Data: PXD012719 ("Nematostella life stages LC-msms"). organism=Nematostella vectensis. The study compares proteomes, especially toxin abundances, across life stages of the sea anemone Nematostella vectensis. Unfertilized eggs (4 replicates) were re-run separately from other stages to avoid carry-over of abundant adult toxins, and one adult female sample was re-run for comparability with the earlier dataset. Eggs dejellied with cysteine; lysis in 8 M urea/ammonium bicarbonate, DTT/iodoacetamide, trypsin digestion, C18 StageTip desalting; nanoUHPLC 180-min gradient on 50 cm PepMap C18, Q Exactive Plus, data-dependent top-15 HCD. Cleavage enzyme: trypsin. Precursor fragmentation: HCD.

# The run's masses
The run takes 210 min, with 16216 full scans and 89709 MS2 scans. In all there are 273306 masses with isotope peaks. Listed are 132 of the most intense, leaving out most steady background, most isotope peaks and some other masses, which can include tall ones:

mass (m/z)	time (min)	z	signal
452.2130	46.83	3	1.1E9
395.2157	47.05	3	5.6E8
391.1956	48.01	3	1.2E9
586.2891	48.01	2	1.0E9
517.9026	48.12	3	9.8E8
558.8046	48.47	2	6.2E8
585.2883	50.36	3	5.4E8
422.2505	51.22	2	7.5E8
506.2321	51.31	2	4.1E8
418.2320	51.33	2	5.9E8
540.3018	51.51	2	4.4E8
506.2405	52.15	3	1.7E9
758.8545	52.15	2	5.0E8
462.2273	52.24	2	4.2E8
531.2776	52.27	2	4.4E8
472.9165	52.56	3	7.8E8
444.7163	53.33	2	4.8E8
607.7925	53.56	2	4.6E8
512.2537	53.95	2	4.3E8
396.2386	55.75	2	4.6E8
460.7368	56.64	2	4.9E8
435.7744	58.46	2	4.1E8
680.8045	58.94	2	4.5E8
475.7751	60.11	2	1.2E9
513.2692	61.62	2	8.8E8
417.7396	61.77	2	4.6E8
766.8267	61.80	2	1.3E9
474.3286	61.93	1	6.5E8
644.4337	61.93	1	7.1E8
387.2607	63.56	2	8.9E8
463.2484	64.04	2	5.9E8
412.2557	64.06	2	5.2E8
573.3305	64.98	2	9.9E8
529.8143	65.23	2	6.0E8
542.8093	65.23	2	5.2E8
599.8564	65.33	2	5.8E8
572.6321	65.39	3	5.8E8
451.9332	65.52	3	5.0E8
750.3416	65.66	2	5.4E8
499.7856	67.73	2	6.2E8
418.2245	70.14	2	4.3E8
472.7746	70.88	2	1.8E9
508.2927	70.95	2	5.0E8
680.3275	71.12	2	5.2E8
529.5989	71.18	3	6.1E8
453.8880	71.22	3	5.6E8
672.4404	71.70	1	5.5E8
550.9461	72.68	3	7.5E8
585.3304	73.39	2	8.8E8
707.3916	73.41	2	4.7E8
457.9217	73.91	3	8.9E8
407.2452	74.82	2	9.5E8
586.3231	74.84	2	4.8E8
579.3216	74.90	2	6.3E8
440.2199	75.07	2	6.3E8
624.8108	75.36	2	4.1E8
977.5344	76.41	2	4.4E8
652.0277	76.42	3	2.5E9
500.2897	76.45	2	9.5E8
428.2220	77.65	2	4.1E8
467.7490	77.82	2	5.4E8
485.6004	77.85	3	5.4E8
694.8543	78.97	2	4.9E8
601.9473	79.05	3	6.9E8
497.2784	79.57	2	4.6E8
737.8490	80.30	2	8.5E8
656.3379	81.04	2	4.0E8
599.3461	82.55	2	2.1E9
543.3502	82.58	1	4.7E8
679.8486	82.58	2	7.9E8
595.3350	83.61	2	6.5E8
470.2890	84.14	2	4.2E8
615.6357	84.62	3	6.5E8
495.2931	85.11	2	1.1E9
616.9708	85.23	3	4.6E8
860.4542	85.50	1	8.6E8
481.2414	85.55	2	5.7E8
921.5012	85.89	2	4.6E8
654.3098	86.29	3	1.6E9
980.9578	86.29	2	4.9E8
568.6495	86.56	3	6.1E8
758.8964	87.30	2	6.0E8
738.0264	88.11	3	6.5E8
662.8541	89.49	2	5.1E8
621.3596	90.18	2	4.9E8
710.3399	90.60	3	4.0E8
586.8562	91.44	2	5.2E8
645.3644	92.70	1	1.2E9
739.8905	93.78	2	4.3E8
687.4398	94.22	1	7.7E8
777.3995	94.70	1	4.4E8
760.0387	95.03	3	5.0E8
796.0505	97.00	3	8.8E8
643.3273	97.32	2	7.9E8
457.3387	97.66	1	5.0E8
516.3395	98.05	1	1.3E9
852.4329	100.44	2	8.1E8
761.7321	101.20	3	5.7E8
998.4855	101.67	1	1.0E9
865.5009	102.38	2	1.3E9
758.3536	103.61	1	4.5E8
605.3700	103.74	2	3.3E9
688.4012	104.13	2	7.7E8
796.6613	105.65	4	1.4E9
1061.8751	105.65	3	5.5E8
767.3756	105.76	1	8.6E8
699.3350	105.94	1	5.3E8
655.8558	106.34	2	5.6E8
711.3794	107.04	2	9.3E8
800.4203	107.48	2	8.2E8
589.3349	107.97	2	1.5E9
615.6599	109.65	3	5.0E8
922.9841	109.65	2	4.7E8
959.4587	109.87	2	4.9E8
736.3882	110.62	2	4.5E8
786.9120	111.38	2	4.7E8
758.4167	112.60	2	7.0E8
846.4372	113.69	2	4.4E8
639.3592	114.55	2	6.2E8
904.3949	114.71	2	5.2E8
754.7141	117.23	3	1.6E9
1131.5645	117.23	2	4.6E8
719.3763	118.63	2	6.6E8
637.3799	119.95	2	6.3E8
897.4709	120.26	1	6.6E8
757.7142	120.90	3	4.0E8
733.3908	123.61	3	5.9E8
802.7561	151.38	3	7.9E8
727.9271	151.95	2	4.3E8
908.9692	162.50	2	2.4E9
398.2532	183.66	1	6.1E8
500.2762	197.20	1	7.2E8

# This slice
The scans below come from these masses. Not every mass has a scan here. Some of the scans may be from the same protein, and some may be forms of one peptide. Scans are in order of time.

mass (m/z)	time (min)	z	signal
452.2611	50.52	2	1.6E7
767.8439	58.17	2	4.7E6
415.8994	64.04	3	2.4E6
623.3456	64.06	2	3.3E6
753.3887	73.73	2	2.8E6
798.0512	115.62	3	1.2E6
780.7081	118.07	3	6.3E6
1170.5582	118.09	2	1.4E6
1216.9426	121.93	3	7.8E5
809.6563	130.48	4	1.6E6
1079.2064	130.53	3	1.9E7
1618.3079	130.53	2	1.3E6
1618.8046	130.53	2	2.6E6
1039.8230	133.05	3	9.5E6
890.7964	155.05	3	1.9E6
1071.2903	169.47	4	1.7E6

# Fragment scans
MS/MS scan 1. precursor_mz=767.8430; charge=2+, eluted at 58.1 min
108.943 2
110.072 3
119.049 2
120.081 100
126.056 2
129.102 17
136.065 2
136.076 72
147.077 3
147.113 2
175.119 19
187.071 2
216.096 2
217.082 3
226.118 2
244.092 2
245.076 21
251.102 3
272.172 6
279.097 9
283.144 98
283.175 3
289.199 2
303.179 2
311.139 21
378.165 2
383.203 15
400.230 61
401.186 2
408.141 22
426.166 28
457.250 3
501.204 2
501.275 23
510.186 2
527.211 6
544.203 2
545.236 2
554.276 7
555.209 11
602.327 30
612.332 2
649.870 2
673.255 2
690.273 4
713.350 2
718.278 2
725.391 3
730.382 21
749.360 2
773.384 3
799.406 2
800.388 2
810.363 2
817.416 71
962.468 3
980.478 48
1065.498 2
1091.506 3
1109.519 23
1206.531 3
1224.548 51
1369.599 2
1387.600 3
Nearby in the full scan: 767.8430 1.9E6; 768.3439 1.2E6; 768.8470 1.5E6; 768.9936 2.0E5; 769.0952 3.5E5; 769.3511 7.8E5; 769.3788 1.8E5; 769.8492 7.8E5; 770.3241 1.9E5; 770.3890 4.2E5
Annotation: y1 +R (175.119) | y2 +Q (303.179) | y3 +P (400.230) | y4 +T (501.275) | y5 +T (602.327) | y6 +Q (730.382) | y7 +S (817.416) | y8 +Y (980.478) | y9 +E (1109.519) | y10 +D (1224.548) | y11 +Y (1387.600) | b2 +FY (311.139) | b3 +D (426.166) | b4 +E (555.209) | b5 +Y (718.278) | y3-NH3 (383.203) | y6-NH3 (713.350) | y7-H2O (799.406) | y7-NH3 (800.388) | y8-H2O (962.468) | y9-H2O (1091.506) | y10-H2O (1206.531) | y11-H2O (1369.599) | a2 (283.144) | a4 (527.211) | a5 (690.273) | int. SQ (216.096) | int. DE-CO (217.082) | int. PQ (226.118) | int. DE (245.076) | int. YS (251.102) | int. YD (279.097) | int. YDE (408.141) | Imm-F (120.081) | Imm-Y (136.076)
Potential peptides:
  FYDEYSQTTPQR (confidence 0.99)
From: Dolichyl-diphosphooligosaccharide--protein glycosyltransferase subunit DAD1 (NEMVEDRAFT_v1g191508, A7SMZ2)

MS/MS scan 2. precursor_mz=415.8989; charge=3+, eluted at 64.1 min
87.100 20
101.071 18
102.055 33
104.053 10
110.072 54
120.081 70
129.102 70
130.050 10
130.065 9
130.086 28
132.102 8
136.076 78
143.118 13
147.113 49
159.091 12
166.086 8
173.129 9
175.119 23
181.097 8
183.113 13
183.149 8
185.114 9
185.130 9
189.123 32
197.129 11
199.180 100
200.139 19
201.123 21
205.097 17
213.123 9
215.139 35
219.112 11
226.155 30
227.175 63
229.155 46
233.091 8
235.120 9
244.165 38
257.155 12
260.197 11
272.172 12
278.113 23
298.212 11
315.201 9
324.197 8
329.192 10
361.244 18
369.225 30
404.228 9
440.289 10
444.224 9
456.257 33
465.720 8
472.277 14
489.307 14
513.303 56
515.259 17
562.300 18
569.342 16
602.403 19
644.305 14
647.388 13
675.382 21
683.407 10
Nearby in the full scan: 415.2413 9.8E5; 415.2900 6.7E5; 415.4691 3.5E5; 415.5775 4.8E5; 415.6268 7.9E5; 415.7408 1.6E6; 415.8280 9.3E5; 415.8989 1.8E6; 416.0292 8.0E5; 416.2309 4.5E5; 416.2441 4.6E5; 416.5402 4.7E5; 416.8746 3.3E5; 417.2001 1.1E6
Annotation: y1 +K (147.113) | y2 +L (260.197) | y3 +T (361.244) | y4 +Q (489.307) | b3 +KWE (444.224) | b4 +A (515.259) | b5 +E (644.305) | y1-H2O (129.102) | y1-NH3 (130.086) | y4-NH3 (472.277) | Imm-Q (101.071) | Imm-E (102.055) | Imm-W (159.091)
Potential peptides:
  KWEAELQTLK (confidence 0.90)
From: WH1 domain-containing protein (NEMVEDRAFT_v1g91920, A7RSE6)

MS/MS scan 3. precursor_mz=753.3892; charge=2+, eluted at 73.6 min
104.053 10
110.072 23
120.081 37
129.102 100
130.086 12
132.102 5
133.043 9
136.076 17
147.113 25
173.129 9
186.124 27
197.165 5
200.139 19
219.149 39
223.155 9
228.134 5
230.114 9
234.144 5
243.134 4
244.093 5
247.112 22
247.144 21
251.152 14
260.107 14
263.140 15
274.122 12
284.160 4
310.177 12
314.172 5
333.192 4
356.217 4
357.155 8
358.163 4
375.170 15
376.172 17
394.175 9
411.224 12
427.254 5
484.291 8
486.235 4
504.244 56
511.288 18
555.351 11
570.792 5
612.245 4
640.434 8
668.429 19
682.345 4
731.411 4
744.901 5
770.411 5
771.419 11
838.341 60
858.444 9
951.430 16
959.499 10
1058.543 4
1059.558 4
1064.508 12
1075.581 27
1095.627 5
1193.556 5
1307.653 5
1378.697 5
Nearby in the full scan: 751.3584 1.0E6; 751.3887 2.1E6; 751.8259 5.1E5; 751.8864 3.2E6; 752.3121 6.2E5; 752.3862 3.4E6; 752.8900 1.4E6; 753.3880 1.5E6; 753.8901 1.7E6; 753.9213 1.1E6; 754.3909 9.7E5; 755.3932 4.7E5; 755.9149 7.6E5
Annotation: y1 +K (147.113) | y2 +S (234.144) | y3 +C[+57.0215] (394.175) | y5 +MS (612.245) | y7 +PE (838.341) | y8 +L (951.430) | y9 +L (1064.508) | y10 +E (1193.556) | b2 +KA (200.139) | b5 +LEL (555.351) | b6 +L (668.429) | y1-H2O (129.102) | y1-NH3 (130.086) | a6 (640.434) | int. ALE (314.172) | int. LEL (356.217) | int. ALEL (427.254) | Imm-M (104.053) | Imm-C(cam) (133.043)
Potential peptides:
  KALELLPEMSC[+57.0215]SK (confidence 0.99)
From: T-complex protein 1 subunit theta (NEMVEDRAFT_v1g244189, A7SBU6)

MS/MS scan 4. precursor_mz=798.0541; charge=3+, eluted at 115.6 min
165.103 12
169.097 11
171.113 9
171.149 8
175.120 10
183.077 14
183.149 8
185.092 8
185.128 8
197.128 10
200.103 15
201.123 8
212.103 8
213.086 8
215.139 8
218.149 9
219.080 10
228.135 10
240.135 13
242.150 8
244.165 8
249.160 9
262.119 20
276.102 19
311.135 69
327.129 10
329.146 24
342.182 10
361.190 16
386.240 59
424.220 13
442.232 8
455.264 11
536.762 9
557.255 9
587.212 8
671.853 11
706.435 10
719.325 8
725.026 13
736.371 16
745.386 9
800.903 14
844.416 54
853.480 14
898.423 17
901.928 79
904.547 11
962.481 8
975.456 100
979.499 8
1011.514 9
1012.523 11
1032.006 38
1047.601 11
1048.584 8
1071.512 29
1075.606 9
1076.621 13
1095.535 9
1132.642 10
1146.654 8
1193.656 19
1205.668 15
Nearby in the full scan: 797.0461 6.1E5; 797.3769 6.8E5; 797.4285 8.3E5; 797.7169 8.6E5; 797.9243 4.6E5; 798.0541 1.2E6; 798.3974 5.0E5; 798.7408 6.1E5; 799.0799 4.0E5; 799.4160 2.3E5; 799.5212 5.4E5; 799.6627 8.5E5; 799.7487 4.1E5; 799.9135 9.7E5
Annotation: y1 +R (175.120) | y11++ (671.853) | y12++ +E (736.371) | y13++ +E (800.903) | y14++ +S (844.416) | y15++ +D (901.928) | y16++ +F (975.456) | y17++ +L (1032.006) | b3 +EAQ (329.146) | b4 +L (442.232) | b2-H2O (183.077) | b3-H2O (311.135) | b4-H2O (424.220) | int. AQ (200.103) | int. LN (228.135) | int. QL (242.150)
Potential peptides:
  EAQLFDSEELNEIEREVGQR picked at isotope +1 (confidence 0.90)
From: Vesicle-fusing ATPase (NEMVEDRAFT_v1g171134, A7SJ74)

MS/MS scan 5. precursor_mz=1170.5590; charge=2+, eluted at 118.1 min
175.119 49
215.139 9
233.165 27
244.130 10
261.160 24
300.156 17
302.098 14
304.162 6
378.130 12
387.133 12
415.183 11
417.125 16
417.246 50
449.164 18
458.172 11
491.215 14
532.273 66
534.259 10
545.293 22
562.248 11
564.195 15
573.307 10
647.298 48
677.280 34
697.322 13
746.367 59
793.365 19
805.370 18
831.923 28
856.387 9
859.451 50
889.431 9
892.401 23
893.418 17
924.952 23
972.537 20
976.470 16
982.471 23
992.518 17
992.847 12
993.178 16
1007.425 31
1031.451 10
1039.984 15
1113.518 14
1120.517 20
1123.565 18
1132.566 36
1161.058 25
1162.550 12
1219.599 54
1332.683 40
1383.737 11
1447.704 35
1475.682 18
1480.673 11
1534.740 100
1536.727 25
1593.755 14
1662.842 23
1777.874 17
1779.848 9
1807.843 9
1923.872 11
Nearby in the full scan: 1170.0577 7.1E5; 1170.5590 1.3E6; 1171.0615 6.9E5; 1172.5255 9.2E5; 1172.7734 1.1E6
Annotation: y1 +R (175.119) | y2 +E (304.162) | y3 +I (417.246) | y4 +D (532.273) | y5 +D (647.298) | y6 +V (746.367) | y7 +I (859.451) | y8 +I (972.537) | y9 +C[+57.0215] (1132.566) | y10 +S (1219.599) | y11 +L (1332.683) | y12 +D (1447.704) | y13 +S (1534.740) | y14 +K (1662.842) | y14++ (831.923) | y15 +D (1777.874) | y15++ (889.431) | y16++ +A (924.952) | y17++ +D (982.471) | y18++ +D (1039.984) | y19++ +F (1113.518) | b2 +IF (261.160) | b4 +DD (491.215) | b5 +A (562.248) | b6 +D (677.280) | b7 +K (805.370) | b8 +S (892.401) | b9 +D (1007.425) | b10 +L (1120.517) | b13 +SC[+57.0215]I (1480.673) | b14 +I (1593.755) | b16 +VD (1807.843) | a2 (233.165) | a5 (534.259) | a16 (1779.848) | parent-H2O++ (1161.058) | int. DK (244.130) | int. DDA (302.098) | int. FDD (378.130) | int. DDAD (417.125) | int. FDDA (449.164)
Potential peptides:
  IFDDADKSDLSC[+57.0215]IIVDDIER picked at isotope +1 (confidence 0.99)
From: Vesicle-fusing ATPase (NEMVEDRAFT_v1g171134, A7SJ74)

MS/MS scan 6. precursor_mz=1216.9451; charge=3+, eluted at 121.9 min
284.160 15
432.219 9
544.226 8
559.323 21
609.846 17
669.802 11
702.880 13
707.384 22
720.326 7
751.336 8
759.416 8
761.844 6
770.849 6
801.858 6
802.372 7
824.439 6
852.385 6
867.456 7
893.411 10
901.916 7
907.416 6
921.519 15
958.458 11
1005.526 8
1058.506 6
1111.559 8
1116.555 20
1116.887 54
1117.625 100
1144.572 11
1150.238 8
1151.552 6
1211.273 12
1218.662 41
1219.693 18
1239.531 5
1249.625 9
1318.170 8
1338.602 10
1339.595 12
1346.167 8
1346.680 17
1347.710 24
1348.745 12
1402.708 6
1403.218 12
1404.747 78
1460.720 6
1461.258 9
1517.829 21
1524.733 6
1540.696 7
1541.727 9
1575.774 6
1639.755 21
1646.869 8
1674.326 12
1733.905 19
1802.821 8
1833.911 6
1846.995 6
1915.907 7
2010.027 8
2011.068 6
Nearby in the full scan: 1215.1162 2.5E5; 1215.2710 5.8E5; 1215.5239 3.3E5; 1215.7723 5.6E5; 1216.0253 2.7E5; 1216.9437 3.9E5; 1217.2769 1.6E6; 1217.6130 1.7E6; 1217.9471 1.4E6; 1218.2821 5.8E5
Annotation: y3 +QER (432.219) | y5 +FK (707.384) | y7 +TI (921.519) | y9 +PV (1117.625) | y9++ (559.323) | y10 +T (1218.662) | y10++ (609.846) | y11 +E (1347.710) | y12 +G (1404.747) | y12++ (702.880) | y13 +I (1517.829) | y13++ (759.416) | y14 +E (1646.869) | y15 +S (1733.905) | y15++ (867.456) | y16 +L (1846.995) | y17 +Y (2010.027) | y17++ (1005.526) | y23++ (1346.167) | y24++ +L (1402.708) | y26++ +ED (1524.733) | y29++ +PTT (1674.326) | y29+++ (1116.555) | y30+++ +T (1150.238) | b9 (958.458) | b14 (1540.696) | b14++ (770.849) | b15 +V (1639.755) | b16 +Y (1802.821) | b16++ (901.916) | b17 +L (1915.907) | b21++ (1151.552) | b3-H2O (284.160) | b14-H2O++ (761.844) | parent-NH3+++ (1211.273) | int. PTTED (544.226) | y29+++ iso1 (1116.887) | y23++ iso1 (1346.680) | y24++ iso1 (1403.218)
Potential peptides:
  VTTPTTEDLGHC[+57.0215]DLVYLSEIGETPVTIFKQER (confidence 0.99)
From: T-complex protein 1 subunit theta (NEMVEDRAFT_v1g244189, A7SBU6)

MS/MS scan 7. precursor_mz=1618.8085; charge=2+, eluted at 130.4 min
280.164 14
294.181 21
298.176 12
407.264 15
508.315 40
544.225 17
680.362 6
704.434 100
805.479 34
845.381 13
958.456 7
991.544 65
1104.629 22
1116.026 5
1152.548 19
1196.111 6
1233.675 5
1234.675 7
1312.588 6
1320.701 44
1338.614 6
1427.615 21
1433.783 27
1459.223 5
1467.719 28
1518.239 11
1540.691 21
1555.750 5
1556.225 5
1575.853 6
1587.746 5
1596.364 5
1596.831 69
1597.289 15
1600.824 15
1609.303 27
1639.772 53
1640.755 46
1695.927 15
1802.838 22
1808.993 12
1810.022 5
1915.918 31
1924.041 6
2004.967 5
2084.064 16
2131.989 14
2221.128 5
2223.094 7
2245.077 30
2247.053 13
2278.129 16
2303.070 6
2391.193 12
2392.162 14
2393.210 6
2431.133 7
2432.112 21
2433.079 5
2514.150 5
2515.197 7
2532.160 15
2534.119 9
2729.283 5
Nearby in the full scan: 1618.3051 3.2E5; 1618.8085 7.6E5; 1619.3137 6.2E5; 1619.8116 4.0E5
Annotation: y2 +FK (294.181) | y3 +I (407.264) | y4 +T (508.315) | y6 +PV (704.434) | y7 +T (805.479) | y9 +GE (991.544) | y10 +I (1104.629) | y11 +E (1233.675) | y12 +S (1320.701) | y13 +L (1433.783) | y14 +Y (1596.831) | y15 +V (1695.927) | y16 +L (1808.993) | y17 +D (1924.041) | y18 +C[+57.0215] (2084.064) | y19 +H (2221.128) | y20 +G (2278.129) | y21 +L (2391.193) | y21++ (1196.111) | y26++ (1467.719) | y27++ +T (1518.239) | b8 (845.381) | b9 +L (958.456) | b11 +GH (1152.548) | b12 +C[+57.0215] (1312.588) | b13 +D (1427.615) | b14 +L (1540.691) | b15 +V (1639.772) | b16 +Y (1802.838) | b17 +L (1915.918) | b19 +SE (2131.989) | b20 +I (2245.077) | b22 +GE (2431.133) | b23 +T (2532.160) | y26-NH3++ (1459.223) | b23-H2O (2514.150) | parent-H2O++ (1609.303) | int. TPV-H2O (280.164) | int. TPV (298.176) | int. PTTED (544.225) | y11 iso1 (1234.675)
Potential peptides:
  VTTPTTEDLGHC[+57.0215]DLVYLSEIGETPVTIFK picked at isotope +1 (confidence 0.99)
From: T-complex protein 1 subunit theta (NEMVEDRAFT_v1g244189, A7SBU6)

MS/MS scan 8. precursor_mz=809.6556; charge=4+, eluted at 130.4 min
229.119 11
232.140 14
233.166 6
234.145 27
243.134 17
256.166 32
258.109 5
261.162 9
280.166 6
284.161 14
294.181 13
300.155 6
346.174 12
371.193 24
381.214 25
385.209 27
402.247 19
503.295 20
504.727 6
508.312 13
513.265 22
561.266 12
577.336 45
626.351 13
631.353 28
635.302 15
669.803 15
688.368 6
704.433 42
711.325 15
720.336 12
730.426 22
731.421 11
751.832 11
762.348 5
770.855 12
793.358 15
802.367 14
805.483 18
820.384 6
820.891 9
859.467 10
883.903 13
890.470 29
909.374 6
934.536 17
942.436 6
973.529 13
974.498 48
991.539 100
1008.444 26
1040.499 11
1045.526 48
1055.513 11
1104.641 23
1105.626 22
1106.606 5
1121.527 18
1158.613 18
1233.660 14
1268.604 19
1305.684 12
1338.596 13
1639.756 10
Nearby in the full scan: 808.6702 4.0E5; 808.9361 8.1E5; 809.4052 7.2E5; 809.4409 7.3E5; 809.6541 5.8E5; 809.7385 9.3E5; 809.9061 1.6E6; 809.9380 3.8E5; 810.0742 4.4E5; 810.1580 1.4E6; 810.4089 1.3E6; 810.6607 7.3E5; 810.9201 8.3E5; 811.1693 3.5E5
Relative to scan 6, this peptide measures about 413.22 Da lighter. Recurring here: that scan's b14++ and b15. Moved by the same mass: scan 6's y7 to 508.312 (y4 here), y12 to 991.539 (y9 here), y14 to 1233.660 (y11 here).
Annotation: y2 +FK (294.181) | y4 +TI (508.312) | y6 +PV (704.433) | y7 +T (805.483) | y8 +E (934.536) | y9 +G (991.539) | y10 +I (1104.641) | y11 +E (1233.660) | b14++ (770.855) | b15 +V (1639.756) | b15++ (820.384) | y9-H2O (973.529) | b3-H2O (284.161) | b4-H2O (381.214) | int. TTP (300.155) | b15++ iso1 (820.891)
Potential peptides:
  VTTPTTEDLGHC[+57.0215]DLVYLSEIGETPVTIFK (confidence 0.90)
From: T-complex protein 1 subunit theta (NEMVEDRAFT_v1g244189, A7SBU6)

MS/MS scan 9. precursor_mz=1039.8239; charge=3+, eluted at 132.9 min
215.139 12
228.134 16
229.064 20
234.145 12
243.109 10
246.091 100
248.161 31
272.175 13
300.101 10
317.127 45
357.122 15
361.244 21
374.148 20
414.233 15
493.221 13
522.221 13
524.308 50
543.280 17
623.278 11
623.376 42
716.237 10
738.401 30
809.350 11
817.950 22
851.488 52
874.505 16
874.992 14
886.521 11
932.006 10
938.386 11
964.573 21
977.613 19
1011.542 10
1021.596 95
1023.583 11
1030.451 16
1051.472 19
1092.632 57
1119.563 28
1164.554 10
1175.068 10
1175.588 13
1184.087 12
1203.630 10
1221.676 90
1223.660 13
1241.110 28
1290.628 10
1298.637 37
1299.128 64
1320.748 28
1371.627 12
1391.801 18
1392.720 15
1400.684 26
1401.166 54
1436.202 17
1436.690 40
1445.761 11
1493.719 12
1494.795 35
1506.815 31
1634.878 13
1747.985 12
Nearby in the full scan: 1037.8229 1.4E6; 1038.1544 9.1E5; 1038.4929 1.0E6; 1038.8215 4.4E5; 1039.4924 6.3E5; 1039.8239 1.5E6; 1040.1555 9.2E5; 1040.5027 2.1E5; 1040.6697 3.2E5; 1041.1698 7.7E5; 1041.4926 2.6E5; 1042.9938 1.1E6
Annotation: y2 +TK (248.161) | y3 +L (361.244) | y4 +Y (524.308) | y5 +V (623.376) | y6 +D (738.401) | y7 +L (851.488) | y8 +I (964.573) | y9 +G (1021.596) | y10 +A (1092.632) | y11 +E (1221.676) | y12 +V (1320.748) | y13 +A (1391.801) | y14 +D (1506.815) | y15 +K (1634.878) | y15++ (817.950) | y16 +I (1747.985) | y16++ (874.505) | y17++ +D (932.006) | y21++ (1119.563) | y22++ +E (1184.087) | y23++ +N (1241.110) | y24++ +D (1298.637) | y26++ +GF (1400.684) | y27++ +A (1436.202) | b2 +MN (246.091) | b3 +A (317.127) | b4 +G (374.148) | y22-H2O++ (1175.068) | y22-NH3++ (1175.588) | b2-NH3 (229.064) | b3-NH3 (300.101) | b4-NH3 (357.122) | int. LT (215.139) | int. NAG (243.109) | int. KDAV (414.233) | y24++ iso1 (1299.128)
Potential peptides:
  MNAGFDNEC[+57.0215]GSADIKDAVEAGILDVYLTK picked at isotope +1 (confidence 0.95)
From: T-complex protein 1 subunit theta (NEMVEDRAFT_v1g244189, A7SBU6)

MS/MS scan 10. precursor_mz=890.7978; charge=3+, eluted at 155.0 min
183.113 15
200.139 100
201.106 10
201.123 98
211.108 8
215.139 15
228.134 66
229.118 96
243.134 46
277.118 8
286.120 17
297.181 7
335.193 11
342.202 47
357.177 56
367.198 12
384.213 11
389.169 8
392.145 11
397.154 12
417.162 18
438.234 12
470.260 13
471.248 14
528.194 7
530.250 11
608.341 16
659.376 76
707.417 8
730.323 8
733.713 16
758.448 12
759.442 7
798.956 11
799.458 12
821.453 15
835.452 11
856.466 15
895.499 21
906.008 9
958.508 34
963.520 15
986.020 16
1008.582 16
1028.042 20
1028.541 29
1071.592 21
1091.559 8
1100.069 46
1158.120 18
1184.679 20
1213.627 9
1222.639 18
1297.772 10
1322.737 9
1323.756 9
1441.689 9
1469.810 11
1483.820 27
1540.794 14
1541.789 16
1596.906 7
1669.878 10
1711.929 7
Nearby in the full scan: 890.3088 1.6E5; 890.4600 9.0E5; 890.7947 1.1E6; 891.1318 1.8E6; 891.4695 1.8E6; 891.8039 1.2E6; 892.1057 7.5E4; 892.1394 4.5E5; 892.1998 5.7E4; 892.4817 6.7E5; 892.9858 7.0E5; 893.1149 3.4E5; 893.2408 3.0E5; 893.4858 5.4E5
Annotation: y3 +STK (335.193) | y6 +PNL (659.376) | y7 +V (758.448) | y8 +H (895.499) | y9 +I (1008.582) | y12 +NTV (1322.737) | y13 +F (1469.810) | y15 +EA (1669.878) | y15++ (835.452) | y18++ +GMI (986.020) | y20++ +PM (1100.069) | b2 +DI (229.118) | b3 +L (342.202) | b4 +E (471.248) | y20-NH3++ (1091.559) | b2-H2O (211.108) | a2 (201.123) | int. PMG (286.120) | int. PMGM (417.162) | int. PMGMI (530.250)
Potential peptides:
  DILEPMGMIEAFNTVIHVPNLSTK picked at isotope +1 (confidence 0.99)
From: Vesicle-fusing ATPase (NEMVEDRAFT_v1g171134, A7SJ74)

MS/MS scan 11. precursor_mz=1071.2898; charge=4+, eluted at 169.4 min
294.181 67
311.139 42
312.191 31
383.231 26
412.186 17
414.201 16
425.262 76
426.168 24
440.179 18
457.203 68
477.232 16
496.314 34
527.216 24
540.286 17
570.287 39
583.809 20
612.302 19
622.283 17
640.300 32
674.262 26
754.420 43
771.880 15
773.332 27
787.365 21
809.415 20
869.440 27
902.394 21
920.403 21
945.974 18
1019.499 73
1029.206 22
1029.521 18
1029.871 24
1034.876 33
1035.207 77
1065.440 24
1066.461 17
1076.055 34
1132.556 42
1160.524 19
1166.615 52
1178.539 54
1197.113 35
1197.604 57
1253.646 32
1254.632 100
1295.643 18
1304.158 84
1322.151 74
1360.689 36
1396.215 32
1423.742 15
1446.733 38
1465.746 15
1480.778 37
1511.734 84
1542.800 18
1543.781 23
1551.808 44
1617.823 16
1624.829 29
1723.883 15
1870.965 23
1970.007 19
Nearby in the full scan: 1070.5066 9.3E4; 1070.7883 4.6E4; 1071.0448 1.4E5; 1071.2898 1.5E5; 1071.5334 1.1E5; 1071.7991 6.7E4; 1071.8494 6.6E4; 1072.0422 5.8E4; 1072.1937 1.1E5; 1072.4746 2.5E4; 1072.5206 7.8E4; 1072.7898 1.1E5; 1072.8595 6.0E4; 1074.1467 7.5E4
Annotation: none
Potential peptides: no reliable match

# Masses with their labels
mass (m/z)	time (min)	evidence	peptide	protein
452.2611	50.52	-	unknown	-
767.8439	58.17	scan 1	FYDEYSQTTPQR	Dolichyl-diphosphooligosaccharide--protein glycosyltransferase subunit DAD1 (A7SMZ2)
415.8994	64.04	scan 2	KWEAELQTLK	WH1 domain-containing protein (A7RSE6)
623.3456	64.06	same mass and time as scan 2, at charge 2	KWEAELQTLK	WH1 domain-containing protein (A7RSE6)
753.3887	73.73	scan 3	KALELLPEMSC[+57.0215]SK	T-complex protein 1 subunit theta (A7SBU6)
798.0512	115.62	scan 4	EAQLFDSEELNEIEREVGQR picked at isotope +1	Vesicle-fusing ATPase (A7SJ74)
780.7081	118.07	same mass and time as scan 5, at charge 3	IFDDADKSDLSC[+57.0215]IIVDDIER picked at isotope +1	Vesicle-fusing ATPase (A7SJ74)
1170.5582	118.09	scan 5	IFDDADKSDLSC[+57.0215]IIVDDIER picked at isotope +1	Vesicle-fusing ATPase (A7SJ74)
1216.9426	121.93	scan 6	VTTPTTEDLGHC[+57.0215]DLVYLSEIGETPVTIFKQER	T-complex protein 1 subunit theta (A7SBU6)
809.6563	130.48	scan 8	VTTPTTEDLGHC[+57.0215]DLVYLSEIGETPVTIFK	T-complex protein 1 subunit theta (A7SBU6)
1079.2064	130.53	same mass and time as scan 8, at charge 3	VTTPTTEDLGHC[+57.0215]DLVYLSEIGETPVTIFK	T-complex protein 1 subunit theta (A7SBU6)
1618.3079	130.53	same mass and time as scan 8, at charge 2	VTTPTTEDLGHC[+57.0215]DLVYLSEIGETPVTIFK	T-complex protein 1 subunit theta (A7SBU6)
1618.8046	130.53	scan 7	VTTPTTEDLGHC[+57.0215]DLVYLSEIGETPVTIFK picked at isotope +1	T-complex protein 1 subunit theta (A7SBU6)
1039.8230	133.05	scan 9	MNAGFDNEC[+57.0215]GSADIKDAVEAGILDVYLTK picked at isotope +1	T-complex protein 1 subunit theta (A7SBU6)
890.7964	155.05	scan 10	DILEPMGMIEAFNTVIHVPNLSTK picked at isotope +1	Vesicle-fusing ATPase (A7SJ74)
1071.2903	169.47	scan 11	unknown	-

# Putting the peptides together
- Scans 3, 6, 7, 8 and 9: 4 peptides of T-complex protein 1 subunit theta (NEMVEDRAFT_v1g244189, A7SBU6). These scans cover residues 137-149, 335-366 and 475-503 of its 543 residues.
- Scans 4, 5 and 10: 3 peptides of Vesicle-fusing ATPase (NEMVEDRAFT_v1g171134, A7SJ74). These scans cover residues 587-606, 649-672 and 681-700 of its 743 residues.